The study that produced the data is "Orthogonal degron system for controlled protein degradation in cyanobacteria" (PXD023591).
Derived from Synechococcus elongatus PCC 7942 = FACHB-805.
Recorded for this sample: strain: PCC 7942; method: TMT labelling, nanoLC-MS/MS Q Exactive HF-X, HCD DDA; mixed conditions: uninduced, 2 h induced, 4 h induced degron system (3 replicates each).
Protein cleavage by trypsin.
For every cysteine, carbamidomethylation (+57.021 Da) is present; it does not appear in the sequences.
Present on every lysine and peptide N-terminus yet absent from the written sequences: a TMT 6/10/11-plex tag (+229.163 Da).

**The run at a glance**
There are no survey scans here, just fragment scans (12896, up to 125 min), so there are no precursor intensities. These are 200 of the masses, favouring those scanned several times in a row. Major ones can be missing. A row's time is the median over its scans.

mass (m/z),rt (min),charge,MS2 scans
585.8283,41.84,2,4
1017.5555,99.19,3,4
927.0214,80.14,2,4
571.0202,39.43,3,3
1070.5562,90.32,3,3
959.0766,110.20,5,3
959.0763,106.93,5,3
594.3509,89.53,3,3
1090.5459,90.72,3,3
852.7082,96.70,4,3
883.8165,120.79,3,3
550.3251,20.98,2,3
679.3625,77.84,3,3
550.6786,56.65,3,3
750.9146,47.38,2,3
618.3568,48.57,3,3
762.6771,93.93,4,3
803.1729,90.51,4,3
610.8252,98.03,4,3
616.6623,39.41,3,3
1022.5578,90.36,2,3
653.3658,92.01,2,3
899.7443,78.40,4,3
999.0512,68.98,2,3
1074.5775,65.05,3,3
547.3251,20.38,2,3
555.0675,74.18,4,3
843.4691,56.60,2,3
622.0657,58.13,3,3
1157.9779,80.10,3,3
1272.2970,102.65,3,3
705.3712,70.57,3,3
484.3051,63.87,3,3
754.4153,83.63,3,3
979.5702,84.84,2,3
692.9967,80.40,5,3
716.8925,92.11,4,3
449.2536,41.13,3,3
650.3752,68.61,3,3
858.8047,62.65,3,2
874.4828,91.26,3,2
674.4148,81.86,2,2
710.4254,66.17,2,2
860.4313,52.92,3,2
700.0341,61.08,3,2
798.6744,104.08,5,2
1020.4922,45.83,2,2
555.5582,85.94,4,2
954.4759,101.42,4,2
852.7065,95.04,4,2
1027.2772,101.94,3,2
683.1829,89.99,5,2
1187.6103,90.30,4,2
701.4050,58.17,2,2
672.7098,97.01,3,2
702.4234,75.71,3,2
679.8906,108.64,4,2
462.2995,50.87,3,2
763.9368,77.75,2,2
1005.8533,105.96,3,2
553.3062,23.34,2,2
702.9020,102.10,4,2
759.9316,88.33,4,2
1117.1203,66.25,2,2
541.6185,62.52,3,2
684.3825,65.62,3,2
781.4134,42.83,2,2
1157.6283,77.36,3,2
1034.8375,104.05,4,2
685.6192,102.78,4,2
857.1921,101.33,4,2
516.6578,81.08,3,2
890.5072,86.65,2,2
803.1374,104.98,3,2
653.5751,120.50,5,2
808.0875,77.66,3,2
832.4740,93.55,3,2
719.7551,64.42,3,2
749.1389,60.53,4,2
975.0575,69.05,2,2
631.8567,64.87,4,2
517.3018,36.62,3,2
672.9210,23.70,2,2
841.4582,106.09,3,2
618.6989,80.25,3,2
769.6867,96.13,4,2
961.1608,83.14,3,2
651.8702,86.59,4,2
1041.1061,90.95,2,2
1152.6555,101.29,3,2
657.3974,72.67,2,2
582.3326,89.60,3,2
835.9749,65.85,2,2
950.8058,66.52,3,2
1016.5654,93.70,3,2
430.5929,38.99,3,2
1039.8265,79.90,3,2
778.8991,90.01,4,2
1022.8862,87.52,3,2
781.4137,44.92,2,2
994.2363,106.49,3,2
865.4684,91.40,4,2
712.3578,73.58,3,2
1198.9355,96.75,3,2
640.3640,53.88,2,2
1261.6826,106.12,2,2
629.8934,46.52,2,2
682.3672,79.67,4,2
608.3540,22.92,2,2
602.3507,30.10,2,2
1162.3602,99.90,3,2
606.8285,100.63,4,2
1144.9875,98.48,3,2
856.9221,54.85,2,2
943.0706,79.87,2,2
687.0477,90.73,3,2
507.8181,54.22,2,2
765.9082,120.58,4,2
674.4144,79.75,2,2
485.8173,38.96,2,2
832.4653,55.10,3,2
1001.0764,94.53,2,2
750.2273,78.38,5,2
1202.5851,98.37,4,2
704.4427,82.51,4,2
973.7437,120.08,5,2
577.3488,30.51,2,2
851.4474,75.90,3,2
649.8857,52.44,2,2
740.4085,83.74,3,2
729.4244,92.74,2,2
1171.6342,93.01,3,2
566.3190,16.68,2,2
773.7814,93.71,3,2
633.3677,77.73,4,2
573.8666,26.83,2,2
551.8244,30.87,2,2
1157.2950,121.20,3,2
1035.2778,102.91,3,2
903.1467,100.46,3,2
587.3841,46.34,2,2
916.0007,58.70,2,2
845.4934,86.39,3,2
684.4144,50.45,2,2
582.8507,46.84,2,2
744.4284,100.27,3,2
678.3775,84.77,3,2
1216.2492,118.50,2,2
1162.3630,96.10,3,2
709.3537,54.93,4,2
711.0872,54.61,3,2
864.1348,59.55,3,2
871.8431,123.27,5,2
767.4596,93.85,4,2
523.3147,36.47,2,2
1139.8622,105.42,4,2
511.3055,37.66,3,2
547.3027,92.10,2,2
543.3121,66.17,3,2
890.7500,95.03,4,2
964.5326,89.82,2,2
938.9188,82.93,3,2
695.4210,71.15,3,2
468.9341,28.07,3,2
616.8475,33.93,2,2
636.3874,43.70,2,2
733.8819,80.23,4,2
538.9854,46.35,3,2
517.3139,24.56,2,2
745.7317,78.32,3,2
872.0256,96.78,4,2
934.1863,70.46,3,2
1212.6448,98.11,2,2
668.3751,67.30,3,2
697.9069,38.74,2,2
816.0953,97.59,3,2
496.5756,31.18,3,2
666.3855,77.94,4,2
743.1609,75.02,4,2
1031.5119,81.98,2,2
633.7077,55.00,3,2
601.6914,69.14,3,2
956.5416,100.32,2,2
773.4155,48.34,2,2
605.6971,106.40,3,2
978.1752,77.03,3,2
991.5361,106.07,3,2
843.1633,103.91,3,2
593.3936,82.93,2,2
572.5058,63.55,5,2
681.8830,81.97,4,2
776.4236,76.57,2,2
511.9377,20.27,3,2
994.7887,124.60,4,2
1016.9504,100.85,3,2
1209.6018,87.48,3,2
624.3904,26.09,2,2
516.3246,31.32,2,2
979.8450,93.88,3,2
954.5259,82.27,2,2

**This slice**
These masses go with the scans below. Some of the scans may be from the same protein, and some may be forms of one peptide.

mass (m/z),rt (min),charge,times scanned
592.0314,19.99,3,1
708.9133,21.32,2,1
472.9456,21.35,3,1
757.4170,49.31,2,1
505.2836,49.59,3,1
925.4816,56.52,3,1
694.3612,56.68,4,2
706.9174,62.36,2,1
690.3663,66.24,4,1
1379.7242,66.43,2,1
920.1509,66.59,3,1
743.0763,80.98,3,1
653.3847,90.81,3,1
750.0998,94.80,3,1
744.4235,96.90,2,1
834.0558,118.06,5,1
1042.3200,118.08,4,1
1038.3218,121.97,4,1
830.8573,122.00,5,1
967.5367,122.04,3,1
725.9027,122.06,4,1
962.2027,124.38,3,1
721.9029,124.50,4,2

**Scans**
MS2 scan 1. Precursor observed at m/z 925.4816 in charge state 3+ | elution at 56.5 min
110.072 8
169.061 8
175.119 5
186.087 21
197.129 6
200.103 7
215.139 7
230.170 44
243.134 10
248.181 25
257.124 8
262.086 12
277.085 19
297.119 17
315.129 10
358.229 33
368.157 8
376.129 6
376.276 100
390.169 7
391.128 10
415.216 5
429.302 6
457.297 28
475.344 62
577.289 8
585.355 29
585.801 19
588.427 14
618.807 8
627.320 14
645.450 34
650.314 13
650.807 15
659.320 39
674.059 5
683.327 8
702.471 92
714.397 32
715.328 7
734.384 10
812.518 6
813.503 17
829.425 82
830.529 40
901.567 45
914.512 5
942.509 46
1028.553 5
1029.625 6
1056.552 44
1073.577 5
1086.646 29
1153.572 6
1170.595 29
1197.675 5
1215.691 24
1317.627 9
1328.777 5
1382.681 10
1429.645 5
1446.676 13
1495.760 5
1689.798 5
Putative peptide: QVQEDLNNM[Oxidation]EIEGQAQGGLVK
Chance of being right: 99%
Competing matches: n/a
Source protein: Nucleoid-associated protein Synpcc7942_0464 (Synpcc7942_0464, Q8GMT0)
Fragment matches:
| m/z | ion |
|---|---|
| 186.087 | int. GQ |
| 200.103 | int. QA |
| 215.139 | int. EI-CO |
| 230.170 | cleaved tag |
| 243.134 | int. EI |
| 257.124 | int. GQA |
| 262.086 | int. NM[Oxidation] |
| 277.085 | int. M[Oxidation]E |
| 297.119 | int. EGQ-H2O |
| 315.129 | int. EGQ |
| 358.229 | b1 |
| 376.129 | int. NNM[Oxidation] |
| 376.276 | y1 |
| 390.169 | int. M[Oxidation]EI |
| 391.128 | int. NM[Oxidation]E |
| 429.302 | a2 |
| 457.297 | b2 |
| 475.344 | y2 |
| 585.355 | b3 |
| 588.427 | y3 |
| 645.450 | y4 |
| 702.471 | y5 |
| 714.397 | b4 |
| 813.503 | y6-NH3 |
| 829.425 | b5 |
| 830.529 | y6 |
| 901.567 | y7 |
| 914.512 | a6 |
| 942.509 | b6 |
| 1028.553 | a7 |
| 1029.625 | y8 |
| 1056.552 | b7 |
| 1086.646 | y9 |
| 1153.572 | b8-NH3 |
| 1170.595 | b8 |
| 1197.675 | y10-H2O |
| 1215.691 | y10 |
| 1317.627 | b9 |
| 1328.777 | y11 |
| 1382.681 | b10-CH4SO |
| 1429.645 | b10-NH3 |
| 1446.676 | b10 |
| 1495.760 | b11-CH4SO |

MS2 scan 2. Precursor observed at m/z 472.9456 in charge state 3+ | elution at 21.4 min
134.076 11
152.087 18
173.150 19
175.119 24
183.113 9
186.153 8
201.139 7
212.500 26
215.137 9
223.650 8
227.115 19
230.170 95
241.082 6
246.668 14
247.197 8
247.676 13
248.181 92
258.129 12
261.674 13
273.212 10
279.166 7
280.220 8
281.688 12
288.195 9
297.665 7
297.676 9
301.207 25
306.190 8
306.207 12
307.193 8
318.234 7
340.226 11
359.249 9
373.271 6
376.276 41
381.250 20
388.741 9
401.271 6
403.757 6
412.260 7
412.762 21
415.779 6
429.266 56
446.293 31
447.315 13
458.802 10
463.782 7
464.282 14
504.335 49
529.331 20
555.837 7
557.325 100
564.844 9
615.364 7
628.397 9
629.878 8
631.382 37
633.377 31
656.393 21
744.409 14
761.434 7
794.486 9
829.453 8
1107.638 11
Putative peptide: AQQVQEGAK
Chance of being right: 99%
Competing matches: n/a
Source protein: Nucleoid-associated protein Synpcc7942_0464 (Synpcc7942_0464, Q8GMT0)
Fragment matches:
| m/z | ion |
|---|---|
| 230.170 | cleaved tag |
| 273.212 | a1 |
| 301.207 | b1 |
| 359.249 | y1-NH3 |
| 376.276 | y1 |
| 401.271 | a2 |
| 429.266 | b2 |
| 447.315 | y2 |
| 504.335 | y3 |
| 529.331 | a3 |
| 557.325 | b3 |
| 615.364 | y4-H2O |
| 628.397 | a4 |
| 633.377 | y4 |
| 656.393 | b4 |
| 744.409 | y5-NH3 |
| 761.434 | y5 |

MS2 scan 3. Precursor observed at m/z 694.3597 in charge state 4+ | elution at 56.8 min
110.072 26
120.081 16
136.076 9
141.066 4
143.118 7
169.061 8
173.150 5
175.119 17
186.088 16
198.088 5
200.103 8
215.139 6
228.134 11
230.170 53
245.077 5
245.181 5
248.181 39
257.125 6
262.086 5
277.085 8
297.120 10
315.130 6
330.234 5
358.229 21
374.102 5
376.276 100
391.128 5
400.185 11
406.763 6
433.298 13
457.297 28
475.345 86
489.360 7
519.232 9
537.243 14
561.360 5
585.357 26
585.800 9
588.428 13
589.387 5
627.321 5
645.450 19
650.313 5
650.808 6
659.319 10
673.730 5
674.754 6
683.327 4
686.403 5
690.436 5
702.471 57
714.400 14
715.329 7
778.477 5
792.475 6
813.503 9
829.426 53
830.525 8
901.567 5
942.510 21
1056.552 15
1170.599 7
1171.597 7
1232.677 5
Same neutral mass as scan 1, at another charge and at about the same time. Recurring here: scan 1's b8, y1, y2, y3, y4, y5, y6 and y7.
Putative peptide: QVQEDLNNM[Oxidation]EIEGQAQGGLVK
Chance of being right: 90%
Competing matches: n/a
Source protein: Nucleoid-associated protein Synpcc7942_0464 (Synpcc7942_0464, Q8GMT0)
Fragment matches:
| m/z | ion |
|---|---|
| 186.088 | int. GQ |
| 200.103 | int. QA |
| 228.134 | int. VQ |
| 230.170 | cleaved tag |
| 245.077 | int. ED |
| 257.125 | int. GQA |
| 262.086 | int. NM[Oxidation] |
| 277.085 | int. M[Oxidation]E |
| 297.120 | int. EGQ-H2O |
| 315.130 | int. EGQ |
| 330.234 | a1 |
| 358.229 | b1 |
| 376.276 | y1 |
| 391.128 | int. NM[Oxidation]E |
| 457.297 | b2 |
| 475.345 | y2 |
| 585.357 | b3 |
| 588.428 | y3 |
| 645.450 | y4 |
| 686.403 | a4 |
| 702.471 | y5 |
| 714.400 | b4 |
| 813.503 | y6-NH3 |
| 829.426 | b5 |
| 830.525 | y6 |
| 901.567 | y7 |
| 942.510 | b6 |
| 1056.552 | b7 |
| 1170.599 | b8 |
| 1171.597 | b8 M+1 |

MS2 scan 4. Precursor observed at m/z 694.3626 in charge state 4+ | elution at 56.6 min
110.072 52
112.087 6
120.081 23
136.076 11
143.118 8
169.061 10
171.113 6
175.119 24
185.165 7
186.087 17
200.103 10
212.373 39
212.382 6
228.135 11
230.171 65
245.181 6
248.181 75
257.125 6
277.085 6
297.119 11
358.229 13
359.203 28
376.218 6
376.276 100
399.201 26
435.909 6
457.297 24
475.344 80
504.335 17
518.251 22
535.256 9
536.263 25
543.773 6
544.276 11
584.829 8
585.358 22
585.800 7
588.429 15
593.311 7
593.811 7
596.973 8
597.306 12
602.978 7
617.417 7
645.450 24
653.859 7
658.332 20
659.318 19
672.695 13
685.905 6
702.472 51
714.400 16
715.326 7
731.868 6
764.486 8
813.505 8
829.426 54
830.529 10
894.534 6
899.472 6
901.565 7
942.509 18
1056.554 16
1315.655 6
The same neutral mass as scan 1, in a different charge state and at about the same time. The peaks in common include that scan's b7, y1, y2, y3, y4, y5, y6 and y7.
Putative peptide: QVQEDLNNM[Oxidation]EIEGQAQGGLVK
Chance of being right: 99%
Competing matches: n/a
Source protein: Nucleoid-associated protein Synpcc7942_0464 (Synpcc7942_0464, Q8GMT0)
Fragment matches:
| m/z | ion |
|---|---|
| 228.135 | int. GGL |
| 230.171 | cleaved tag |
| 257.125 | int. GQA |
| 358.229 | b1 |
| 376.276 | y1 |
| 457.297 | b2 |
| 475.344 | y2 |
| 585.358 | b3 |
| 588.429 | y3 |
| 645.450 | y4 |
| 702.472 | y5 |
| 714.400 | b4 |
| 813.505 | y6-NH3 |
| 829.426 | b5 |
| 830.529 | y6 |
| 901.565 | y7 |
| 942.509 | b6 |
| 1056.554 | b7 |

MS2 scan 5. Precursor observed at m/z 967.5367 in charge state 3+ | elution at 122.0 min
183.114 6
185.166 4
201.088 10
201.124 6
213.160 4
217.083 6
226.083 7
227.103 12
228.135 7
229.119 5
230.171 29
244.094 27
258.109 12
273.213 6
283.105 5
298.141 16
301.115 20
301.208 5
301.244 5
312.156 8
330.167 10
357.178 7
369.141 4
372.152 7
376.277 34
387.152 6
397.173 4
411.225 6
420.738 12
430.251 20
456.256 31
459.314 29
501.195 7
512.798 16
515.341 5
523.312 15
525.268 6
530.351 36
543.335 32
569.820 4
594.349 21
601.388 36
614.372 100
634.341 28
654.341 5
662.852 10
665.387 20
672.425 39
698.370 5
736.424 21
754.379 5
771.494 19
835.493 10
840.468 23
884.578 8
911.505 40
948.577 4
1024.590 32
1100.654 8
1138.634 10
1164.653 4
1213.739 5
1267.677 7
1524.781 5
Putative peptide: AEIAPEALNEGAEVLSELVAAAM[Oxidation]K
Chance of being right: 90%
Competing matches: n/a
Source protein: Nucleoid-associated protein Synpcc7942_0464 (Synpcc7942_0464, Q8GMT0)
Fragment matches:
| m/z | ion |
|---|---|
| 183.114 | int. LS-H2O |
| 185.166 | int. VL-CO |
| 201.088 | int. EA |
| 201.124 | int. LS |
| 213.160 | int. VL |
| 217.083 | int. SE |
| 226.083 | int. NE-H2O |
| 227.103 | int. PE |
| 228.135 | int. LN |
| 229.119 | int. EV |
| 230.171 | cleaved tag |
| 244.094 | int. NE |
| 258.109 | int. EGA |
| 273.213 | a1 |
| 283.105 | int. NEG-H2O |
| 298.141 | int. APE |
| 301.115 | int. NEG |
| 301.208 | b1 |
| 312.156 | int. LSE-H2O |
| 330.167 | int. LSE |
| 357.178 | int. LNE |
| 372.152 | int. NEGA |
| 376.277 | y1 |
| 387.152 | int. EGAE |
| 411.225 | int. EIAP |
| 430.251 | b2 |
| 459.314 | y2-CH4SO |
| 515.341 | a3 |
| 523.312 | y2 |
| 525.268 | int. PEALN |
| 530.351 | y3-CH4SO |
| 543.335 | b3 |
| 594.349 | y3 |
| 601.388 | y4-CH4SO |
| 614.372 | b4 |
| 665.387 | y4 |
| 672.425 | y5-CH4SO |
| 736.424 | y5 |
| 771.494 | y6-CH4SO |
| 835.493 | y6 |
| 840.468 | b6 |
| 884.578 | y7-CH4SO |
| 911.505 | b7 |
| 948.577 | y7 |
| 1024.590 | b8 |
| 1100.654 | y9-CH4SO |
| 1138.634 | b9 |
| 1164.653 | y9 |
| 1213.739 | y10-CH4SO |
| 1267.677 | b10 |
| 1524.781 | b13 |

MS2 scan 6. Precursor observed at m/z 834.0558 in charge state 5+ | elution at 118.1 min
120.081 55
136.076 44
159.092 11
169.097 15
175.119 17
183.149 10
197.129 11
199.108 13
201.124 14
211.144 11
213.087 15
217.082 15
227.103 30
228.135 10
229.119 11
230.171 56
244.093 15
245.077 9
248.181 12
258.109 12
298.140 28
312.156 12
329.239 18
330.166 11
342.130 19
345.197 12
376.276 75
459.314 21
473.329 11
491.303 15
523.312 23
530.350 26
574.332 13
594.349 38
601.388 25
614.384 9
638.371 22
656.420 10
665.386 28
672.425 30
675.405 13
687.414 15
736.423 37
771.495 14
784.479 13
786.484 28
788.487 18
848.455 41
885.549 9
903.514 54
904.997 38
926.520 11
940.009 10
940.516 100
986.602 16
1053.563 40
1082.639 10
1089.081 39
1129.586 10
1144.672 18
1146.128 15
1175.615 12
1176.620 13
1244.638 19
Relative to scan 5, this peptide measures about 1265.65 Da heavier. Shared peaks include that scan's y1, y2, y3, y4 and y5.
Putative peptide: VWVSGNQEPLRAEIAPEALNEGAEVLSELVAAAM[Oxidation]K
Chance of being right: 90%
Competing matches: n/a
Source protein: Nucleoid-associated protein Synpcc7942_0464 (Synpcc7942_0464, Q8GMT0)
Fragment matches:
| m/z | ion |
|---|---|
| 159.092 | imm(W) |
| 230.171 | cleaved tag |
| 258.109 | int. EGA |
| 298.140 | int. APE |
| 312.156 | int. LSE-H2O |
| 329.239 | b1 |
| 330.166 | int. LSE |
| 376.276 | y1 |
| 459.314 | y2-CH4SO |
| 523.312 | y2 |
| 530.350 | y3-CH4SO |
| 594.349 | y3 |
| 601.388 | y4-CH4SO |
| 614.384 | b3 |
| 665.386 | y4 |
| 672.425 | y5-CH4SO |
| 736.423 | y5 |
| 771.495 | y6-CH4SO |
| 848.455 | b13^2+ |
| 904.997 | b14^2+ |
| 940.516 | b15^2+ |
| 1053.563 | b17^2+ |
| 1089.081 | b18^2+ |
| 1129.586 | b8 |

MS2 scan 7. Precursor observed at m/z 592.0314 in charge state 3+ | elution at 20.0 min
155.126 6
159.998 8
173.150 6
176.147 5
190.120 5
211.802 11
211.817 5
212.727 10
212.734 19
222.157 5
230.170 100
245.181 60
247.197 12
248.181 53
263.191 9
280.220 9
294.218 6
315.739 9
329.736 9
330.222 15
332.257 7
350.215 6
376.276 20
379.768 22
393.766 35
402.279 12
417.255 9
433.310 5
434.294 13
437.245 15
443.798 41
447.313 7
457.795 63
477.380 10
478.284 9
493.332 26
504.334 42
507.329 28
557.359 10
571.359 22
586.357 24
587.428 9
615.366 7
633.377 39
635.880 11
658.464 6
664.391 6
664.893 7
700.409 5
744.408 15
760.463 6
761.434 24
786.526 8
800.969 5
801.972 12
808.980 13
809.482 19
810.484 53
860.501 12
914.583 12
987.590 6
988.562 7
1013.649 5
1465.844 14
Against scan 2, the neutral mass is about 357.26 Da heavier. The peaks in common include that scan's y1, y2, y3, y4 and y5. Shifted by that mass: scan 2's b1 to 658.464 (b2 here), b2 to 786.526 (b3 here), b3 to 914.583 (b4 here), b4 to 1013.649 (b5 here).
Putative peptide: KAQQVQEGAK
Chance of being right: 99%
Competing matches: n/a
Source protein: Nucleoid-associated protein Synpcc7942_0464 (Synpcc7942_0464, Q8GMT0)
Fragment matches:
| m/z | ion |
|---|---|
| 230.170 | cleaved tag |
| 294.218 | b1^2+ |
| 329.736 | b2^2+ |
| 376.276 | y1 |
| 393.766 | b3^2+ |
| 447.313 | y2 |
| 457.795 | b4^2+ |
| 504.334 | y3 |
| 507.329 | b5^2+ |
| 571.359 | b6^2+ |
| 586.357 | precursor-NH3^3+ |
| 587.428 | b1 |
| 615.366 | y4-H2O |
| 633.377 | y4 |
| 635.880 | b7^2+ |
| 658.464 | b2 |
| 664.391 | b8^2+ |
| 664.893 | b8^2+ M+1 |
| 744.408 | y5-NH3 |
| 761.434 | y5 |
| 786.526 | b3 |
| 860.501 | y6 |
| 914.583 | b4 |
| 988.562 | y7 |
| 1013.649 | b5 |

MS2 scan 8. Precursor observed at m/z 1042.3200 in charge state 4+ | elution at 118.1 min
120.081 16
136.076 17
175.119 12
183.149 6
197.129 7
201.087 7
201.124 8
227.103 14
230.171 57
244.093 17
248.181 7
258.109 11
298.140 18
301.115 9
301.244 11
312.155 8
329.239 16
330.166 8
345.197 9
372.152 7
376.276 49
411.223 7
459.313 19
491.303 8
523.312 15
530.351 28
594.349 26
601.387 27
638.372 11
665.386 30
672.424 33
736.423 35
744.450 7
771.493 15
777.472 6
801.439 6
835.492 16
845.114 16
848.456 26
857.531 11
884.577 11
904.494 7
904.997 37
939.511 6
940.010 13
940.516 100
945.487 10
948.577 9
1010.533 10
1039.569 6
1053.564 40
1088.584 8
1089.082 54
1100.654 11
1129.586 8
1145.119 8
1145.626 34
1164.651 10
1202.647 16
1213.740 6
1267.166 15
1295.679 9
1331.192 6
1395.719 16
The same neutral mass as scan 6, at another charge and at about the same time. Shared peaks include scan 6's b15^2+, b17^2+, b18^2+, y1, y2, y3, y4 and y5.
Putative peptide: VWVSGNQEPLRAEIAPEALNEGAEVLSELVAAAM[Oxidation]K
Chance of being right: 90%
Competing matches: n/a
Source protein: Nucleoid-associated protein Synpcc7942_0464 (Synpcc7942_0464, Q8GMT0)
Fragment matches:
| m/z | ion |
|---|---|
| 201.087 | int. AE |
| 201.124 | int. LS |
| 227.103 | int. EP |
| 230.171 | cleaved tag |
| 244.093 | int. NE |
| 258.109 | int. QE |
| 298.140 | int. APE |
| 301.115 | int. NEG |
| 301.244 | a1 |
| 312.155 | int. LSE-H2O |
| 329.239 | b1 |
| 330.166 | int. LSE |
| 372.152 | int. NQE |
| 376.276 | y1 |
| 411.223 | int. EIAP |
| 459.313 | y2-CH4SO |
| 523.312 | y2 |
| 530.351 | y3-CH4SO |
| 594.349 | y3 |
| 601.387 | y4-CH4SO |
| 665.386 | y4 |
| 672.424 | y5-CH4SO |
| 736.423 | y5 |
| 771.493 | y6-CH4SO |
| 835.492 | y6 |
| 848.456 | b13^2+ |
| 884.577 | y7-CH4SO |
| 904.997 | b14^2+ |
| 940.516 | b15^2+ |
| 948.577 | y7 |
| 1053.564 | b17^2+ |
| 1089.082 | b18^2+ |
| 1100.654 | y9-CH4SO |
| 1129.586 | b8 |
| 1145.626 | b19^2+ |
| 1164.651 | y9 |
| 1202.647 | b20^2+ |
| 1213.740 | y10-CH4SO |
| 1267.166 | b21^2+ |
| 1295.679 | b22^2+ |
| 1331.192 | b23^2+ |
| 1395.719 | b24^2+ |

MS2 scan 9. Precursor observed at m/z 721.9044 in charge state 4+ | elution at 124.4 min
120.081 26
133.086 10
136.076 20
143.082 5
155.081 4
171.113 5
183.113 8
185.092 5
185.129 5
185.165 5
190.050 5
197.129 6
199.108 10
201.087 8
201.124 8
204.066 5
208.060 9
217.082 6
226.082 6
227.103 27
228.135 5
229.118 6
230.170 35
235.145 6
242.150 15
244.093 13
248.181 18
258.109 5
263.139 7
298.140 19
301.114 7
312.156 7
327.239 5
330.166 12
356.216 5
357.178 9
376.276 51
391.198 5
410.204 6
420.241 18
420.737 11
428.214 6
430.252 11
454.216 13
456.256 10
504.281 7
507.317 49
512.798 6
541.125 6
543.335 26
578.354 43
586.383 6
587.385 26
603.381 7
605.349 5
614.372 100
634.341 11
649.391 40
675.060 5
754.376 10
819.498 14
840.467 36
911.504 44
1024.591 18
Compared with scan 5, this peptide measures about 16.00 Da lighter. The peaks in common include that scan's b2, b3, b4, b6, b7, b8 and y1. Moved by the same mass: that scan's y2 to 507.317, y3 to 578.354, y4 to 649.391, y6 to 819.498.
Putative peptide: AEIAPEALNEGAEVLSELVAAAMK
Chance of being right: 90%
Competing matches: n/a
Source protein: Nucleoid-associated protein Synpcc7942_0464 (Synpcc7942_0464, Q8GMT0)
Fragment matches:
| m/z | ion |
|---|---|
| 143.082 | int. AA |
| 171.113 | int. VA |
| 183.113 | int. LS-H2O |
| 185.129 | int. IA |
| 199.108 | int. PE-CO |
| 201.087 | int. EA |
| 201.124 | int. LS |
| 217.082 | int. SE |
| 226.082 | int. NE-H2O |
| 227.103 | int. PE |
| 228.135 | int. LN |
| 229.118 | int. EV |
| 230.170 | cleaved tag |
| 242.150 | int. VAA |
| 244.093 | int. NE |
| 258.109 | int. EGA |
| 298.140 | int. APE |
| 301.114 | int. NEG |
| 312.156 | int. LSE-H2O |
| 330.166 | int. LSE |
| 357.178 | int. LNE |
| 376.276 | y1 |
| 428.214 | int. EALN |
| 430.252 | b2 |
| 507.317 | y2 |
| 543.335 | b3 |
| 578.354 | y3 |
| 614.372 | b4 |
| 649.391 | y4 |
| 819.498 | y6 |
| 840.467 | b6 |
| 911.504 | b7 |
| 1024.591 | b8 |

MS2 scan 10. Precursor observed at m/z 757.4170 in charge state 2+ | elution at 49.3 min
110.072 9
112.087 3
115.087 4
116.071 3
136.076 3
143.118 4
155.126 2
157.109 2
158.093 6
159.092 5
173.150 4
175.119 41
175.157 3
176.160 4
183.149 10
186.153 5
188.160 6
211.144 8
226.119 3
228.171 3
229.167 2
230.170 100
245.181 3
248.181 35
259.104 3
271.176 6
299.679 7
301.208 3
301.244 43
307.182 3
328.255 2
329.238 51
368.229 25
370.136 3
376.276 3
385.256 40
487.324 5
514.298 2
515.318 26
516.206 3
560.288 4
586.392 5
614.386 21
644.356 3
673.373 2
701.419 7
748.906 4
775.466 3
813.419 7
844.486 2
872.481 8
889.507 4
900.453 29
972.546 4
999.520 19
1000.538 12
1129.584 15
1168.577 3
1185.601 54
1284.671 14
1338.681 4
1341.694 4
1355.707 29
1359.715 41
Compared with scan 6, the neutral mass is about 2652.42 Da lighter. Recurring here: that scan's b1, b3 and b8.
Putative peptide: VWVSGNQEPLR
Chance of being right: 99%
Competing matches: n/a
Source protein: Nucleoid-associated protein Synpcc7942_0464 (Synpcc7942_0464, Q8GMT0)
Fragment matches:
| m/z | ion |
|---|---|
| 112.087 | imm(R-NH3) |
| 157.109 | y1-H2O |
| 158.093 | y1-NH3 |
| 159.092 | imm(W) |
| 175.119 | y1 |
| 183.149 | int. PL-CO |
| 211.144 | int. PL |
| 230.170 | cleaved tag |
| 259.104 | int. SGN |
| 271.176 | y2-NH3 |
| 301.244 | a1 |
| 329.238 | b1 |
| 368.229 | y3-NH3 |
| 385.256 | y3 |
| 487.324 | a2 |
| 514.298 | y4 |
| 515.318 | b2 |
| 586.392 | a3 |
| 614.386 | b3 |
| 701.419 | b4 |
| 748.906 | precursor-NH3^2+ |
| 813.419 | y7 |
| 844.486 | a6 |
| 872.481 | b6 |
| 900.453 | y8 |
| 972.546 | a7 |
| 999.520 | y9 |
| 1000.538 | b7 |
| 1129.584 | b8 |
| 1168.577 | y10-NH3 |
| 1185.601 | y10 |

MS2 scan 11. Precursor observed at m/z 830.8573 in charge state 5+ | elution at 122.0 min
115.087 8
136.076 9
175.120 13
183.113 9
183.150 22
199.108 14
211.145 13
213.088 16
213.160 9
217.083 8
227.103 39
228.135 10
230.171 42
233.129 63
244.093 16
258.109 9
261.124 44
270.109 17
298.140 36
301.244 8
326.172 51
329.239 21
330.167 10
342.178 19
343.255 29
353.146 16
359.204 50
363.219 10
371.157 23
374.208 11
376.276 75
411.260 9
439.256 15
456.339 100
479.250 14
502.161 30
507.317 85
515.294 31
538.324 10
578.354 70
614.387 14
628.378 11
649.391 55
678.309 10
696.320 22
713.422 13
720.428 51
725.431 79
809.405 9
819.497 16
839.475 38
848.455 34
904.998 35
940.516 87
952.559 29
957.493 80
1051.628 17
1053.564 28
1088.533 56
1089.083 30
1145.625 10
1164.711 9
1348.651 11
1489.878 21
Against scan 6, the neutral mass is about 15.99 Da lighter. Recurring here: scan 6's b1, b3, b13^2+, b14^2+, b15^2+, b17^2+, b18^2+ and y1. Shifted by that mass: scan 6's y2 to 507.317, y3 to 578.354, y4 to 649.391, y5 to 720.428.
Putative peptide: VWVSGNQEPLRAEIAPEALNEGAEVLSELVAAAMK
Chance of being right: 90%
Competing matches: n/a
Source protein: Nucleoid-associated protein Synpcc7942_0464 (Synpcc7942_0464, Q8GMT0)
Fragment matches:
| m/z | ion |
|---|---|
| 230.171 | cleaved tag |
| 258.109 | int. EGA |
| 298.140 | int. APE |
| 301.244 | a1 |
| 329.239 | b1 |
| 330.167 | int. LSE |
| 376.276 | y1 |
| 507.317 | y2 |
| 578.354 | y3 |
| 614.387 | b3 |
| 649.391 | y4 |
| 720.428 | y5 |
| 819.497 | y6 |
| 848.455 | b13^2+ |
| 904.998 | b14^2+ |
| 940.516 | b15^2+ |
| 1053.564 | b17^2+ |
| 1089.083 | b18^2+ |
| 1145.625 | b19^2+ |
Probable second peptide in the scan: ILPCEDMPYLPDGTPLDIVLNPLGVPSR (4+, m/z 830.95): y1 175.120, y3 359.204, b2 456.339, y5 515.294, y6 628.378, b4 713.422, y7 725.431, y8 839.475, y9 952.559, b6 957.493, y10 1051.628, b7 1088.533, y11 1164.711, b9 1348.651, y14 1489.878

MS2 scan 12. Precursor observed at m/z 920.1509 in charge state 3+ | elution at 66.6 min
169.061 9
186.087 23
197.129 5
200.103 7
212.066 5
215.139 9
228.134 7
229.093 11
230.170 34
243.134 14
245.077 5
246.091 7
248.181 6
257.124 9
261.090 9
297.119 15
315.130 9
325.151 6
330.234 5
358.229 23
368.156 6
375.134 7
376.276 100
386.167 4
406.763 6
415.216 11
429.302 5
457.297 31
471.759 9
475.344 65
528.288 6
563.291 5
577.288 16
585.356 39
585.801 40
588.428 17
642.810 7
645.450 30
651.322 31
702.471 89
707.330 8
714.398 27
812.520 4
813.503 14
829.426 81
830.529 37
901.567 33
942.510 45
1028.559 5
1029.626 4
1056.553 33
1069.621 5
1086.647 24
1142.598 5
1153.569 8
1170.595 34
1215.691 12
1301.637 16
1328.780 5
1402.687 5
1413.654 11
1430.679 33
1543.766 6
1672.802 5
Relative to scan 3, the neutral mass is about 15.98 Da lighter. Recurring here: scan 3's b8, y1, y2, y3, y4, y5, y6 and y7.
Putative peptide: QVQEDLNNMEIEGQAQGGLVK
Chance of being right: 99%
Competing matches: n/a
Source protein: Nucleoid-associated protein Synpcc7942_0464 (Synpcc7942_0464, Q8GMT0)
Fragment matches:
| m/z | ion |
|---|---|
| 186.087 | int. GQ |
| 200.103 | int. QA |
| 215.139 | int. EI-CO |
| 228.134 | int. VQ |
| 229.093 | int. NN |
| 230.170 | cleaved tag |
| 243.134 | int. EI |
| 245.077 | int. ED |
| 246.091 | int. NM |
| 257.124 | int. GQA |
| 261.090 | int. ME |
| 297.119 | int. EGQ-H2O |
| 315.130 | int. EGQ |
| 330.234 | a1 |
| 358.229 | b1 |
| 375.134 | int. NME |
| 376.276 | y1 |
| 386.167 | int. EGQA |
| 429.302 | a2 |
| 457.297 | b2 |
| 475.344 | y2 |
| 585.356 | b3 |
| 588.428 | y3 |
| 645.450 | y4 |
| 702.471 | y5 |
| 714.398 | b4 |
| 813.503 | y6-NH3 |
| 829.426 | b5 |
| 830.529 | y6 |
| 901.567 | y7 |
| 942.510 | b6 |
| 1028.559 | a7 |
| 1029.626 | y8 |
| 1056.553 | b7 |
| 1069.621 | y9-NH3 |
| 1086.647 | y9 |
| 1142.598 | a8 |
| 1153.569 | b8-NH3 |
| 1170.595 | b8 |
| 1215.691 | y10 |
| 1301.637 | b9 |
| 1328.780 | y11 |
| 1402.687 | a10 |
| 1413.654 | b10-NH3 |
| 1430.679 | b10 |
| 1543.766 | b11 |
| 1672.802 | b12 |

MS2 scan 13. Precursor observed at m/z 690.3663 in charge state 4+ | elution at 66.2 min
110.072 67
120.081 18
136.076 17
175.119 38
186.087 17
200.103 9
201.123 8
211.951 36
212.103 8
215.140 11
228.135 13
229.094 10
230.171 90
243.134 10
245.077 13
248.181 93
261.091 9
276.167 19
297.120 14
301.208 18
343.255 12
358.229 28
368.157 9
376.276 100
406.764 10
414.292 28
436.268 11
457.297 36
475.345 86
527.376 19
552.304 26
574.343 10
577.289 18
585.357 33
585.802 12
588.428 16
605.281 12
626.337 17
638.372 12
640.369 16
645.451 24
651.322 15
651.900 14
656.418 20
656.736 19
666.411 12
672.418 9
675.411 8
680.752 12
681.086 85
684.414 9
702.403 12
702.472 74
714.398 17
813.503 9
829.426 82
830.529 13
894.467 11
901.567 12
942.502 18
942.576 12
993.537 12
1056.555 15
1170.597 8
Same neutral mass as scan 12, at another charge and at about the same time. Recurring here: scan 12's b8, y1, y2, y3, y4, y5, y6 and y7.
Putative peptide: QVQEDLNNMEIEGQAQGGLVK
Chance of being right: 99%
Competing matches: n/a
Source protein: Nucleoid-associated protein Synpcc7942_0464 (Synpcc7942_0464, Q8GMT0)
Fragment matches:
| m/z | ion |
|---|---|
| 228.135 | int. GGL |
| 230.171 | cleaved tag |
| 358.229 | b1 |
| 376.276 | y1 |
| 457.297 | b2 |
| 475.345 | y2 |
| 585.357 | b3 |
| 588.428 | y3 |
| 645.451 | y4 |
| 702.472 | y5 |
| 714.398 | b4 |
| 813.503 | y6-NH3 |
| 829.426 | b5 |
| 830.529 | y6 |
| 901.567 | y7 |
| 942.502 | b6 |
| 1056.555 | b7 |
| 1170.597 | b8 |

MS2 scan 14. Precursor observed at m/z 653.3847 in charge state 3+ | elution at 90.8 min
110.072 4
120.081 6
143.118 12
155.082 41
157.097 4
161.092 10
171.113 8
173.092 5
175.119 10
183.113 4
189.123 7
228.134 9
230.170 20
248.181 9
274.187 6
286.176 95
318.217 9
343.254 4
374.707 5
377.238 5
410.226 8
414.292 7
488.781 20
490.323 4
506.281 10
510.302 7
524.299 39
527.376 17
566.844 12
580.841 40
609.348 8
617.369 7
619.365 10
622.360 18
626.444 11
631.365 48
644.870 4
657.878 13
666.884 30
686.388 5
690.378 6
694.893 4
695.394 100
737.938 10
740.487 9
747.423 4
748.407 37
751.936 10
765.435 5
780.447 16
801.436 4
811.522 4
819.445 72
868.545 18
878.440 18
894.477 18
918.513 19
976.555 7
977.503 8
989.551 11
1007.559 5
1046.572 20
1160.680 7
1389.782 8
Putative peptide: EKMEALTAGLGIPGL
Chance of being right: 99%
Competing matches: n/a
Source protein: Nucleoid-associated protein Synpcc7942_0464 (Synpcc7942_0464, Q8GMT0)
Fragment matches:
| m/z | ion |
|---|---|
| 155.082 | int. PG |
| 171.113 | y2-H2O |
| 173.092 | int. TA |
| 189.123 | y2 |
| 228.134 | int. GLG |
| 230.170 | cleaved tag |
| 286.176 | y3 |
| 488.781 | b4^2+ |
| 524.299 | b5^2+ |
| 580.841 | b6^2+ |
| 622.360 | b7-H2O^2+ |
| 631.365 | b7^2+ |
| 657.878 | b8-H2O^2+ |
| 666.884 | b8^2+ |
| 686.388 | b9-H2O^2+ |
| 695.394 | b9^2+ |
| 751.936 | b10^2+ |
| 780.447 | b11^2+ |
| 976.555 | b4 |
| 1160.680 | b6 |
| 1389.782 | b9 |
Probable second peptide in the scan: FELEAVAGVAA (2+, m/z 653.37): y2 161.092, b2 506.281, b3 619.365, b4 748.407, b5 819.445, b6 918.513, b7 989.551, b8 1046.572

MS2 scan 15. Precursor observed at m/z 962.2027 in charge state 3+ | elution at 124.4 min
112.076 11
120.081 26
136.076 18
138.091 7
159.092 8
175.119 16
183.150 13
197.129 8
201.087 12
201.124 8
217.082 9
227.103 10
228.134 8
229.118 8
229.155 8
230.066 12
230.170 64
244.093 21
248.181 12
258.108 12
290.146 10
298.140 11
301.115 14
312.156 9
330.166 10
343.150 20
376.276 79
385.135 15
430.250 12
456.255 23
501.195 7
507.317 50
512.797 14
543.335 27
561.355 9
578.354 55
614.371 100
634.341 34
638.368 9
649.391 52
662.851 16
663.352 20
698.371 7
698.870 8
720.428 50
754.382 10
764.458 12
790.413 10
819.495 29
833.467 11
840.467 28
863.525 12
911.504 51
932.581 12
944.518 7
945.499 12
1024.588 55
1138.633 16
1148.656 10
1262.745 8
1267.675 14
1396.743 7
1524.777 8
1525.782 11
Same neutral mass as scan 9, at another charge and at about the same time. Recurring here: that scan's b6, b7, b8, y1, y2, y3, y4 and y6.
Putative peptide: AEIAPEALNEGAEVLSELVAAAMK
Chance of being right: 99%
Competing matches: n/a
Source protein: Nucleoid-associated protein Synpcc7942_0464 (Synpcc7942_0464, Q8GMT0)
Fragment matches:
| m/z | ion |
|---|---|
| 201.087 | int. EA |
| 201.124 | int. LS |
| 217.082 | int. SE |
| 227.103 | int. PE |
| 228.134 | int. LN |
| 229.118 | int. EV |
| 230.170 | cleaved tag |
| 244.093 | int. NE |
| 258.108 | int. EGA |
| 298.140 | int. APE |
| 301.115 | int. NEG |
| 312.156 | int. LSE-H2O |
| 330.166 | int. LSE |
| 376.276 | y1 |
| 430.250 | b2 |
| 507.317 | y2 |
| 543.335 | b3 |
| 578.354 | y3 |
| 614.371 | b4 |
| 649.391 | y4 |
| 720.428 | y5 |
| 819.495 | y6 |
| 840.467 | b6 |
| 911.504 | b7 |
| 932.581 | y7 |
| 1024.588 | b8 |
| 1138.633 | b9 |
| 1148.656 | y9 |
| 1267.675 | b10 |
| 1524.777 | b13 |
| 1525.782 | b13 M+1 |

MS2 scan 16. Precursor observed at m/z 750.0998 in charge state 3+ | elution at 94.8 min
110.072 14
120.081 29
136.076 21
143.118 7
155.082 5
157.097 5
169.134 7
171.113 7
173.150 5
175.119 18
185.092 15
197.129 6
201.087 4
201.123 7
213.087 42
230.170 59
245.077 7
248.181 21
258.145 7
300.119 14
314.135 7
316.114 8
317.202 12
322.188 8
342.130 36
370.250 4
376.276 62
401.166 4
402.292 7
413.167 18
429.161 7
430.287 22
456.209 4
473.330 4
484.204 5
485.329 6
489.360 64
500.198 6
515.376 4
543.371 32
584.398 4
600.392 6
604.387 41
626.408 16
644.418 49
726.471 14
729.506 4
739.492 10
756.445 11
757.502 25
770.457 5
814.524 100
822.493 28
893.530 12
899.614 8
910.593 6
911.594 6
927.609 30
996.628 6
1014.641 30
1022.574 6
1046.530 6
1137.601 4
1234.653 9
Putative peptide: SILTLGISPDEAAFDLK
Chance of being right: 99%
Competing matches: n/a
Source protein: DevC (devC, Q8KPS7)
Fragment matches:
| m/z | ion |
|---|---|
| 120.081 | imm(F) |
| 143.118 | int. LG-CO |
| 157.097 | int. SP-CO |
| 171.113 | int. LG |
| 185.092 | int. SP |
| 201.087 | int. EA |
| 201.123 | int. IS |
| 213.087 | int. PD |
| 230.170 | cleaved tag |
| 245.077 | int. DE |
| 258.145 | int. GIS |
| 300.119 | int. SPD |
| 316.114 | int. DEA |
| 317.202 | b1 |
| 342.130 | int. PDE |
| 376.276 | y1 |
| 402.292 | a2 |
| 413.167 | int. PDEA |
| 429.161 | int. SPDE |
| 430.287 | b2 |
| 484.204 | int. PDEAA |
| 489.360 | y2 |
| 515.376 | a3 |
| 543.371 | b3 |
| 604.387 | y3 |
| 626.408 | b4-H2O |
| 644.418 | b4 |
| 729.506 | a5 |
| 739.492 | b5-H2O |
| 757.502 | b5 |
| 814.524 | b6 |
| 822.493 | y5 |
| 893.530 | y6 |
| 899.614 | a7 |
| 927.609 | b7 |
| 996.628 | b8-H2O |
| 1014.641 | b8 |
| 1022.574 | y7 |
| 1137.601 | y8 |
| 1234.653 | y9 |

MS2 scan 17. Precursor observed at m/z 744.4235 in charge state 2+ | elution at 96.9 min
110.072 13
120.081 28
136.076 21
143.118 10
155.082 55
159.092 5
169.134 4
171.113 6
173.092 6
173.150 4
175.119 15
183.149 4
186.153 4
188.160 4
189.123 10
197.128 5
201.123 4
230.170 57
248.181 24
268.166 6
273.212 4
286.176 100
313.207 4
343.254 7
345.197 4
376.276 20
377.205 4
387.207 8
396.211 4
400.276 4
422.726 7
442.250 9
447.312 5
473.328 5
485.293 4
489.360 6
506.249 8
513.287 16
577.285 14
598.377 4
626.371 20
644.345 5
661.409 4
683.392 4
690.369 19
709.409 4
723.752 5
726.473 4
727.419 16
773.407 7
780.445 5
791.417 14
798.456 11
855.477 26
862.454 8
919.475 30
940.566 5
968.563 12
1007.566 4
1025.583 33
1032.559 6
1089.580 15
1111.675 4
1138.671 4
Relative to scan 14, this peptide measures about 470.30 Da lighter. The peaks in common include scan 14's y2 and y3. Moved by the same mass: that scan's b4 to 506.249 (b2 here), b6 to 690.369 (b4 here), b9 to 919.475 (b7 here).
Putative peptide: M[Oxidation]EALTAGLGIPGL
Chance of being right: 99%
Competing matches: n/a
Source protein: Nucleoid-associated protein Synpcc7942_0464 (Synpcc7942_0464, Q8GMT0)
Fragment matches:
| m/z | ion |
|---|---|
| 171.113 | y2-H2O |
| 189.123 | y2 |
| 230.170 | cleaved tag |
| 268.166 | y3-H2O |
| 286.176 | y3 |
| 377.205 | b1 |
| 442.250 | b2-CH4SO |
| 506.249 | b2 |
| 513.287 | b3-CH4SO |
| 577.285 | b3 |
| 626.371 | b4-CH4SO |
| 690.369 | b4 |
| 727.419 | b5-CH4SO |
| 773.407 | b5-H2O |
| 791.417 | b5 |
| 798.456 | b6-CH4SO |
| 855.477 | b7-CH4SO |
| 862.454 | b6 |
| 919.475 | b7 |
| 968.563 | b8-CH4SO |
| 1025.583 | b9-CH4SO |
| 1032.559 | b8 |
| 1089.580 | b9 |
| 1138.671 | b10-CH4SO |

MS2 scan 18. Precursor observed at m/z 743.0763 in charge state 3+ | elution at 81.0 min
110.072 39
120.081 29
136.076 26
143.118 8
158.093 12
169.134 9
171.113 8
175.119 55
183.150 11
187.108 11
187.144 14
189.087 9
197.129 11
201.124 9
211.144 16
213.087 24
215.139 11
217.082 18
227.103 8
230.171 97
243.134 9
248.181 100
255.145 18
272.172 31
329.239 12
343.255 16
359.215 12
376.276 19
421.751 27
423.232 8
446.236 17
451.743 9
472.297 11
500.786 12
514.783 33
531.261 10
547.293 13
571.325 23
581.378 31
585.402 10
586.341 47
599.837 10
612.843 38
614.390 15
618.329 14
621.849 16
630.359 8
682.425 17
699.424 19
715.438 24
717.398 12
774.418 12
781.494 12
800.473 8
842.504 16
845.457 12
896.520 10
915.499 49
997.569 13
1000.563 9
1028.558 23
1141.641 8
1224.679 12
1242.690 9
Putative peptide: ELNLTDVSETDVTPLVPR
Chance of being right: 99%
Competing matches: n/a
Source protein: High light inducible protein (Synpcc7942_1270, Q31NR9)
Fragment matches:
| m/z | ion |
|---|---|
| 158.093 | y1-NH3 |
| 175.119 | y1 |
| 230.171 | cleaved tag |
| 255.145 | y2-NH3 |
| 272.172 | y2 |
| 359.215 | b1 |
| 472.297 | b2 |
| 581.378 | y5 |
| 586.341 | b3 |
| 682.425 | y6 |
| 699.424 | b4 |
| 781.494 | y7 |
| 800.473 | b5 |
| 896.520 | y8 |
| 915.499 | b6 |
| 997.569 | y9 |

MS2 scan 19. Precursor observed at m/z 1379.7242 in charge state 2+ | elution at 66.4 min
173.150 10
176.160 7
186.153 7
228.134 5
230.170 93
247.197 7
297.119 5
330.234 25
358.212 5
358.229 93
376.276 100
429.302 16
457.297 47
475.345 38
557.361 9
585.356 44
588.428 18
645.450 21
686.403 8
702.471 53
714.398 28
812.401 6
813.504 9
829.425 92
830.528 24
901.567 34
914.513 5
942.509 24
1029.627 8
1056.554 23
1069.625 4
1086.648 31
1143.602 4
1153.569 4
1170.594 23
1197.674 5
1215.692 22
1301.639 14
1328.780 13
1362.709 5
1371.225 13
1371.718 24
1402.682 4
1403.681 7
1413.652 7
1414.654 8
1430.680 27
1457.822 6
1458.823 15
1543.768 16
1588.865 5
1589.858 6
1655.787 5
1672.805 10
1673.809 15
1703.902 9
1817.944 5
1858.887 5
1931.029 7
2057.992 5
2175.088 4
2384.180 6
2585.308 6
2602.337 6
Same neutral mass as scan 13, in a different charge state and at about the same time. Shared peaks include that scan's b8, y1, y2, y3, y4, y5, y6 and y7.
Putative peptide: QVQEDLNNMEIEGQAQGGLVK
Chance of being right: 99%
Competing matches: n/a
Source protein: Nucleoid-associated protein Synpcc7942_0464 (Synpcc7942_0464, Q8GMT0)
Fragment matches:
| m/z | ion |
|---|---|
| 228.134 | int. VQ |
| 230.170 | cleaved tag |
| 330.234 | a1 |
| 358.229 | b1 |
| 376.276 | y1 |
| 429.302 | a2 |
| 457.297 | b2 |
| 475.345 | y2 |
| 557.361 | a3 |
| 585.356 | b3 |
| 588.428 | y3 |
| 645.450 | y4 |
| 686.403 | a4 |
| 702.471 | y5 |
| 714.398 | b4 |
| 812.401 | b5-NH3 |
| 813.504 | y6-NH3 |
| 829.425 | b5 |
| 830.528 | y6 |
| 901.567 | y7 |
| 914.513 | a6 |
| 942.509 | b6 |
| 1029.627 | y8 |
| 1056.554 | b7 |
| 1069.625 | y9-NH3 |
| 1086.648 | y9 |
| 1153.569 | b8-NH3 |
| 1170.594 | b8 |
| 1197.674 | y10-H2O |
| 1215.692 | y10 |
| 1301.639 | b9 |
| 1328.780 | y11 |
| 1371.225 | precursor-NH3^2+ |
| 1371.718 | precursor-NH3^2+ M+1 |
| 1402.682 | a10 |
| 1403.681 | a10 M+1 |
| 1413.652 | b10-NH3 |
| 1414.654 | b10-NH3 M+1 |
| 1430.680 | b10 |
| 1457.822 | y12 |
| 1543.768 | b11 |
| 1588.865 | y13 |
| 1589.858 | y13 M+1 |
| 1655.787 | b12-NH3 |
| 1672.805 | b12 |
| 1673.809 | b12 M+1 |
| 2384.180 | y20-NH3 |

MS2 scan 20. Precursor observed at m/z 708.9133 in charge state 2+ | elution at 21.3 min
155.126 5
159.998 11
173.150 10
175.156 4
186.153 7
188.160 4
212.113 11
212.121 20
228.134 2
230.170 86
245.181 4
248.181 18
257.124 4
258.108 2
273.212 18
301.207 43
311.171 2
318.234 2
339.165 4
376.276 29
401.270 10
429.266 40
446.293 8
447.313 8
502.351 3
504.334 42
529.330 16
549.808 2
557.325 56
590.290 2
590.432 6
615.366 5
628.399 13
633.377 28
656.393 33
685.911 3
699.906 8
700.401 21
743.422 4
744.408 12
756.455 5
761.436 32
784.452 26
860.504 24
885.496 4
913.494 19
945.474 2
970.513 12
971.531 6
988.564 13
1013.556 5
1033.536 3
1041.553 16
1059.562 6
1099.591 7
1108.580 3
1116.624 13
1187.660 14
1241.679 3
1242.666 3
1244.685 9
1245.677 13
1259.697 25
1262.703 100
Same neutral mass as scan 2, at another charge and at about the same time. Recurring here: that scan's b2, b3, b4, y1, y2, y3, y4 and y5.
Putative peptide: AQQVQEGAK
Chance of being right: 99%
Competing matches: n/a
Source protein: Nucleoid-associated protein Synpcc7942_0464 (Synpcc7942_0464, Q8GMT0)
Fragment matches:
| m/z | ion |
|---|---|
| 228.134 | int. QV |
| 230.170 | cleaved tag |
| 257.124 | int. QQ |
| 258.108 | int. QE |
| 273.212 | a1 |
| 301.207 | b1 |
| 376.276 | y1 |
| 401.270 | a2 |
| 429.266 | b2 |
| 447.313 | y2 |
| 504.334 | y3 |
| 529.330 | a3 |
| 549.808 | y8-H2O^2+ |
| 557.325 | b3 |
| 615.366 | y4-H2O |
| 628.399 | a4 |
| 633.377 | y4 |
| 656.393 | b4 |
| 699.906 | precursor-H2O^2+ |
| 700.401 | precursor-NH3^2+ |
| 743.422 | y5-H2O |
| 744.408 | y5-NH3 |
| 756.455 | a5 |
| 761.436 | y5 |
| 784.452 | b5 |
| 860.504 | y6 |
| 885.496 | a6 |
| 913.494 | b6 |
| 970.513 | b7 |
| 971.531 | y7-NH3 |
| 988.564 | y7 |
| 1013.556 | a8 |
| 1041.553 | b8 |
| 1099.591 | y8-NH3 |
| 1116.624 | y8 |

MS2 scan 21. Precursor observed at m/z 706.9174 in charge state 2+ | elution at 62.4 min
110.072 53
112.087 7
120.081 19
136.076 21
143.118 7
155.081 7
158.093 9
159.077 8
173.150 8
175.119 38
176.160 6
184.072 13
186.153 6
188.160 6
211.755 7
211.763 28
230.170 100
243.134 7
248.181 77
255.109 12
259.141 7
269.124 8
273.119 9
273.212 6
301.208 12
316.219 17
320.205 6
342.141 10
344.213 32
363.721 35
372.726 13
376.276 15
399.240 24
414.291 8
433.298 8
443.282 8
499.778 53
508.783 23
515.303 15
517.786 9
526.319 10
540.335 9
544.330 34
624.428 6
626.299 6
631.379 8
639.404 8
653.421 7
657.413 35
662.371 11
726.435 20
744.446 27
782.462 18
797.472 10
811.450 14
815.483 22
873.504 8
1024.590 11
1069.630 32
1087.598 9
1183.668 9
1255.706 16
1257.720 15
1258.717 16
Putative peptide: NPVLEIEITR
Chance of being right: 99%
Competing matches: n/a
Source protein: AB hydrolase-1 domain-containing protein (Synpcc7942_0582, Q31QQ5)
Fragment matches:
| m/z | ion |
|---|---|
| 112.087 | imm(R-NH3) |
| 158.093 | y1-NH3 |
| 175.119 | y1 |
| 230.170 | cleaved tag |
| 259.141 | y2-NH3 |
| 316.219 | a1 |
| 344.213 | b1 |
| 540.335 | b3 |
| 631.379 | y5 |
| 653.421 | b4 |
| 782.462 | b5 |
| 873.504 | y7 |
| 1024.590 | b7 |
| 1069.630 | y9 |

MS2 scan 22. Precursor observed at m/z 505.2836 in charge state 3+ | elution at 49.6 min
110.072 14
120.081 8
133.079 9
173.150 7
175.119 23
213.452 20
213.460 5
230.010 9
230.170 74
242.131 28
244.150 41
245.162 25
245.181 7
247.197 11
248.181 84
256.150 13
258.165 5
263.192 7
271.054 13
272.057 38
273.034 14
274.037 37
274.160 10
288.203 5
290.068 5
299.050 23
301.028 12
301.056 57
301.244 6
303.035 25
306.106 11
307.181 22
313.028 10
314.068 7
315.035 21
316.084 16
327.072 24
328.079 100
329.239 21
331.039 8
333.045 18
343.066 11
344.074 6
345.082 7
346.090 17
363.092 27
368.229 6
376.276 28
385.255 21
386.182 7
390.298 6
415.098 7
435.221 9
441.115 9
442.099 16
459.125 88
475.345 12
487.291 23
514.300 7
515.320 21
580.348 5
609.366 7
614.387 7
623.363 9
The same neutral mass as scan 10, at another charge and at about the same time. The peaks in common include scan 10's b1, b2, b3, y1, y3 and y4.
Putative peptide: VWVSGNQEPLR
Chance of being right: 90%
Competing matches: n/a
Source protein: Nucleoid-associated protein Synpcc7942_0464 (Synpcc7942_0464, Q8GMT0)
Fragment matches:
| m/z | ion |
|---|---|
| 175.119 | y1 |
| 230.170 | cleaved tag |
| 288.203 | y2 |
| 301.244 | a1 |
| 329.239 | b1 |
| 368.229 | y3-NH3 |
| 385.255 | y3 |
| 514.300 | y4 |
| 515.320 | b2 |
| 614.387 | b3 |

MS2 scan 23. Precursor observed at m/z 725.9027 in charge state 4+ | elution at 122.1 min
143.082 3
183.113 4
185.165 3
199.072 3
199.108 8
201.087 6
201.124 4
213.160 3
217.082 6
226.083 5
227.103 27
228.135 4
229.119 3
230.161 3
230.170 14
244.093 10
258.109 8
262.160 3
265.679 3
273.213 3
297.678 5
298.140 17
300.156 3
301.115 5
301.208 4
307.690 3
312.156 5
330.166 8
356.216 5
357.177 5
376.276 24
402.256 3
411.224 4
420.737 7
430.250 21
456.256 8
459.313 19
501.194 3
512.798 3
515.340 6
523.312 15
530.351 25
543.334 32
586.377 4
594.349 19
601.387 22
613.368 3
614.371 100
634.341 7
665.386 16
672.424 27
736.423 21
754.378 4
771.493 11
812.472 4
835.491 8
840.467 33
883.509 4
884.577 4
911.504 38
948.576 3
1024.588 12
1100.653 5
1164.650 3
Same neutral mass as scan 5, at another charge and at about the same time. The peaks in common include that scan's y1, y2, y3, y4, y5, y6, y7 and y9.
Putative peptide: AEIAPEALNEGAEVLSELVAAAM[Oxidation]K
Chance of being right: 99%
Competing matches: n/a
Source protein: Nucleoid-associated protein Synpcc7942_0464 (Synpcc7942_0464, Q8GMT0)
Fragment matches:
| m/z | ion |
|---|---|
| 143.082 | int. AA |
| 183.113 | int. LS-H2O |
| 185.165 | int. VL-CO |
| 199.072 | int. SE-H2O |
| 199.108 | int. PE-CO |
| 201.087 | int. EA |
| 201.124 | int. LS |
| 213.160 | int. VL |
| 217.082 | int. SE |
| 226.083 | int. NE-H2O |
| 227.103 | int. PE |
| 228.135 | int. LN |
| 229.119 | int. EV |
| 230.161 | y2-CH4SO^2+ |
| 230.170 | cleaved tag |
| 244.093 | int. NE |
| 258.109 | int. EGA |
| 262.160 | y2^2+ |
| 265.679 | y3-CH4SO^2+ |
| 273.213 | a1 |
| 297.678 | y3^2+ |
| 298.140 | int. APE |
| 300.156 | int. AEV |
| 301.115 | int. NEG |
| 301.208 | b1 |
| 312.156 | int. LSE-H2O |
| 330.166 | int. LSE |
| 357.177 | int. LNE |
| 376.276 | y1 |
| 402.256 | a2 |
| 411.224 | int. EIAP |
| 430.250 | b2 |
| 459.313 | y2-CH4SO |
| 515.340 | a3 |
| 523.312 | y2 |
| 530.351 | y3-CH4SO |
| 543.334 | b3 |
| 586.377 | a4 |
| 594.349 | y3 |
| 601.387 | y4-CH4SO |
| 614.371 | b4 |
| 665.386 | y4 |
| 672.424 | y5-CH4SO |
| 736.423 | y5 |
| 771.493 | y6-CH4SO |
| 812.472 | a6 |
| 835.491 | y6 |
| 840.467 | b6 |
| 883.509 | a7 |
| 884.577 | y7-CH4SO |
| 911.504 | b7 |
| 948.576 | y7 |
| 1024.588 | b8 |
| 1100.653 | y9-CH4SO |
| 1164.650 | y9 |

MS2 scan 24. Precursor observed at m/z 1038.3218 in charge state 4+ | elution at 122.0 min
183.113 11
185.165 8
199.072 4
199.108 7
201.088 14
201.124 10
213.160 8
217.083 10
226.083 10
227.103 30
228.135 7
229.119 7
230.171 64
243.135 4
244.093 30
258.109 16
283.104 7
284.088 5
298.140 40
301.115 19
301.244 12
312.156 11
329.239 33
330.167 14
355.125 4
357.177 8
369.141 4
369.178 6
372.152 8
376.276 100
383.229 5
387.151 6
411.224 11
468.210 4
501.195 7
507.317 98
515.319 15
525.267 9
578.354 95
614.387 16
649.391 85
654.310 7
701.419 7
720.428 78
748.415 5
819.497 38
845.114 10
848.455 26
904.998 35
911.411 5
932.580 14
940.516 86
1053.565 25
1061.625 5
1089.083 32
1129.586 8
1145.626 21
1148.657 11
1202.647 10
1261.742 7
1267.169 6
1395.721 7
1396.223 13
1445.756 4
The same neutral mass as scan 11, in a different charge state and at about the same time. The peaks in common include scan 11's b18^2+, b19^2+, y1, y2, y3, y4, y5 and y6.
Putative peptide: VWVSGNQEPLRAEIAPEALNEGAEVLSELVAAAMK
Chance of being right: 90%
Competing matches: n/a
Source protein: Nucleoid-associated protein Synpcc7942_0464 (Synpcc7942_0464, Q8GMT0)
Fragment matches:
| m/z | ion |
|---|---|
| 183.113 | int. LS-H2O |
| 185.165 | int. VL-CO |
| 199.072 | int. SE-H2O |
| 199.108 | int. EP-CO |
| 201.088 | int. AE |
| 201.124 | int. LS |
| 213.160 | int. VL |
| 217.083 | int. SE |
| 226.083 | int. NE-H2O |
| 227.103 | int. EP |
| 228.135 | int. LN |
| 229.119 | int. EV |
| 230.171 | cleaved tag |
| 243.135 | int. EI |
| 244.093 | int. NE |
| 258.109 | int. QE |
| 283.104 | int. NEG-H2O |
| 298.140 | int. APE |
| 301.115 | int. NEG |
| 301.244 | a1 |
| 312.156 | int. LSE-H2O |
| 329.239 | b1 |
| 330.167 | int. LSE |
| 357.177 | int. LNE |
| 369.178 | int. APEA |
| 372.152 | int. NQE |
| 376.276 | y1 |
| 387.151 | int. EGAE |
| 411.224 | int. EIAP |
| 507.317 | y2 |
| 515.319 | b2 |
| 525.267 | int. PEALN |
| 578.354 | y3 |
| 614.387 | b3 |
| 649.391 | y4 |
| 654.310 | int. PEALNE |
| 701.419 | b4 |
| 720.428 | y5 |
| 748.415 | b11^2+ |
| 819.497 | y6 |
| 848.455 | b13^2+ |
| 904.998 | b14^2+ |
| 932.580 | y7 |
| 940.516 | b15^2+ |
| 1053.565 | b17^2+ |
| 1061.625 | y8 |
| 1089.083 | b18^2+ |
| 1129.586 | b8 |
| 1145.626 | b19^2+ |
| 1148.657 | y9 |
| 1202.647 | b20^2+ |
| 1261.742 | y10 |
| 1267.169 | b21^2+ |
| 1395.721 | b24^2+ |
| 1396.223 | b24^2+ M+1 |

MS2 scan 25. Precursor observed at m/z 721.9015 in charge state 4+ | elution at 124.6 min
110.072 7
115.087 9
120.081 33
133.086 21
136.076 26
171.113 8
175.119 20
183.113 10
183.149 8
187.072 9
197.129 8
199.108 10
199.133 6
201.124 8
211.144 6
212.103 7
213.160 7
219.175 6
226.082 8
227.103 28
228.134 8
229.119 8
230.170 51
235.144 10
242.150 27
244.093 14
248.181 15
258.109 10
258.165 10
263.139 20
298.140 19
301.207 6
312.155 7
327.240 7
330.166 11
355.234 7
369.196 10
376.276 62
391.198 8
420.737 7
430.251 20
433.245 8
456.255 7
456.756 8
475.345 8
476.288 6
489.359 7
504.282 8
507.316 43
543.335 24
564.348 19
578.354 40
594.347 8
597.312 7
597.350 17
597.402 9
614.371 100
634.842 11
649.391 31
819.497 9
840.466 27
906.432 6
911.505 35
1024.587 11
Same neutral mass as scan 15, in a different charge state and at about the same time. The peaks in common include that scan's b6, b7, b8, y1, y2, y3, y4 and y6.
Putative peptide: AEIAPEALNEGAEVLSELVAAAMK
Chance of being right: 99%
Competing matches: n/a
Source protein: Nucleoid-associated protein Synpcc7942_0464 (Synpcc7942_0464, Q8GMT0)
Fragment matches:
| m/z | ion |
|---|---|
| 230.170 | cleaved tag |
| 242.150 | int. VAA |
| 258.109 | int. EGA |
| 298.140 | int. APE |
| 301.207 | b1 |
| 312.155 | int. LSE-H2O |
| 330.166 | int. LSE |
| 355.234 | int. LVAA |
| 376.276 | y1 |
| 430.251 | b2 |
| 507.316 | y2 |
| 543.335 | b3 |
| 578.354 | y3 |
| 614.371 | b4 |
| 649.391 | y4 |
| 819.497 | y6 |
| 840.466 | b6 |
| 911.505 | b7 |
| 1024.587 | b8 |

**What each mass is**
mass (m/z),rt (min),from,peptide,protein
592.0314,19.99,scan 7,KAQQVQEGAK,Synpcc7942_0464
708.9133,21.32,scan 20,AQQVQEGAK,Synpcc7942_0464
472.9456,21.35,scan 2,AQQVQEGAK,Synpcc7942_0464
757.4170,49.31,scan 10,VWVSGNQEPLR,Synpcc7942_0464
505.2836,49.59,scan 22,VWVSGNQEPLR,Synpcc7942_0464
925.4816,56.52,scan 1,QVQEDLNNM[Oxidation]EIEGQAQGGLVK,Synpcc7942_0464
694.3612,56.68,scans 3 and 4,QVQEDLNNM[Oxidation]EIEGQAQGGLVK,Synpcc7942_0464
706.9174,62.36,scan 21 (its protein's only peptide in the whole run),NPVLEIEITR,AB hydrolase-1 domain-containing protein (Q31QQ5) (rests on one peptide)
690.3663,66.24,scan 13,QVQEDLNNMEIEGQAQGGLVK,Synpcc7942_0464
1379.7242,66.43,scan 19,QVQEDLNNMEIEGQAQGGLVK,Synpcc7942_0464
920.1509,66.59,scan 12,QVQEDLNNMEIEGQAQGGLVK,Synpcc7942_0464
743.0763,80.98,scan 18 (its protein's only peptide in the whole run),ELNLTDVSETDVTPLVPR,High light inducible protein (Q31NR9) (rests on one peptide)
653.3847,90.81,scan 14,EKMEALTAGLGIPGL,Synpcc7942_0464
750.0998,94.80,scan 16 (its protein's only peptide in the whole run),SILTLGISPDEAAFDLK,devC (rests on one peptide)
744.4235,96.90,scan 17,M[Oxidation]EALTAGLGIPGL,Synpcc7942_0464
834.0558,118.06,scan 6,VWVSGNQEPLRAEIAPEALNEGAEVLSELVAAAM[Oxidation]K,Synpcc7942_0464
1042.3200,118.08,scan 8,VWVSGNQEPLRAEIAPEALNEGAEVLSELVAAAM[Oxidation]K,Synpcc7942_0464
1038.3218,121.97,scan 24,VWVSGNQEPLRAEIAPEALNEGAEVLSELVAAAMK,Synpcc7942_0464
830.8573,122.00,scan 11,VWVSGNQEPLRAEIAPEALNEGAEVLSELVAAAMK,Synpcc7942_0464
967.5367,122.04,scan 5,AEIAPEALNEGAEVLSELVAAAM[Oxidation]K,Synpcc7942_0464
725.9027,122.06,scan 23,AEIAPEALNEGAEVLSELVAAAM[Oxidation]K,Synpcc7942_0464
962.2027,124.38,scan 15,AEIAPEALNEGAEVLSELVAAAMK,Synpcc7942_0464
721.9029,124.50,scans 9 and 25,AEIAPEALNEGAEVLSELVAAAMK,Synpcc7942_0464

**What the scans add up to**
- Scans 1, 2, 3, 4, 5, 6, 7, 8, 9, 10, 11, 12, 13, 14, 15, 17, 19, 20, 22, 23, 24 and 25: 8 peptides of Nucleoid-associated protein Synpcc7942_0464 (Synpcc7942_0464, Q8GMT0). These scans cover residues 22-87 and 99-113 of its 113 residues.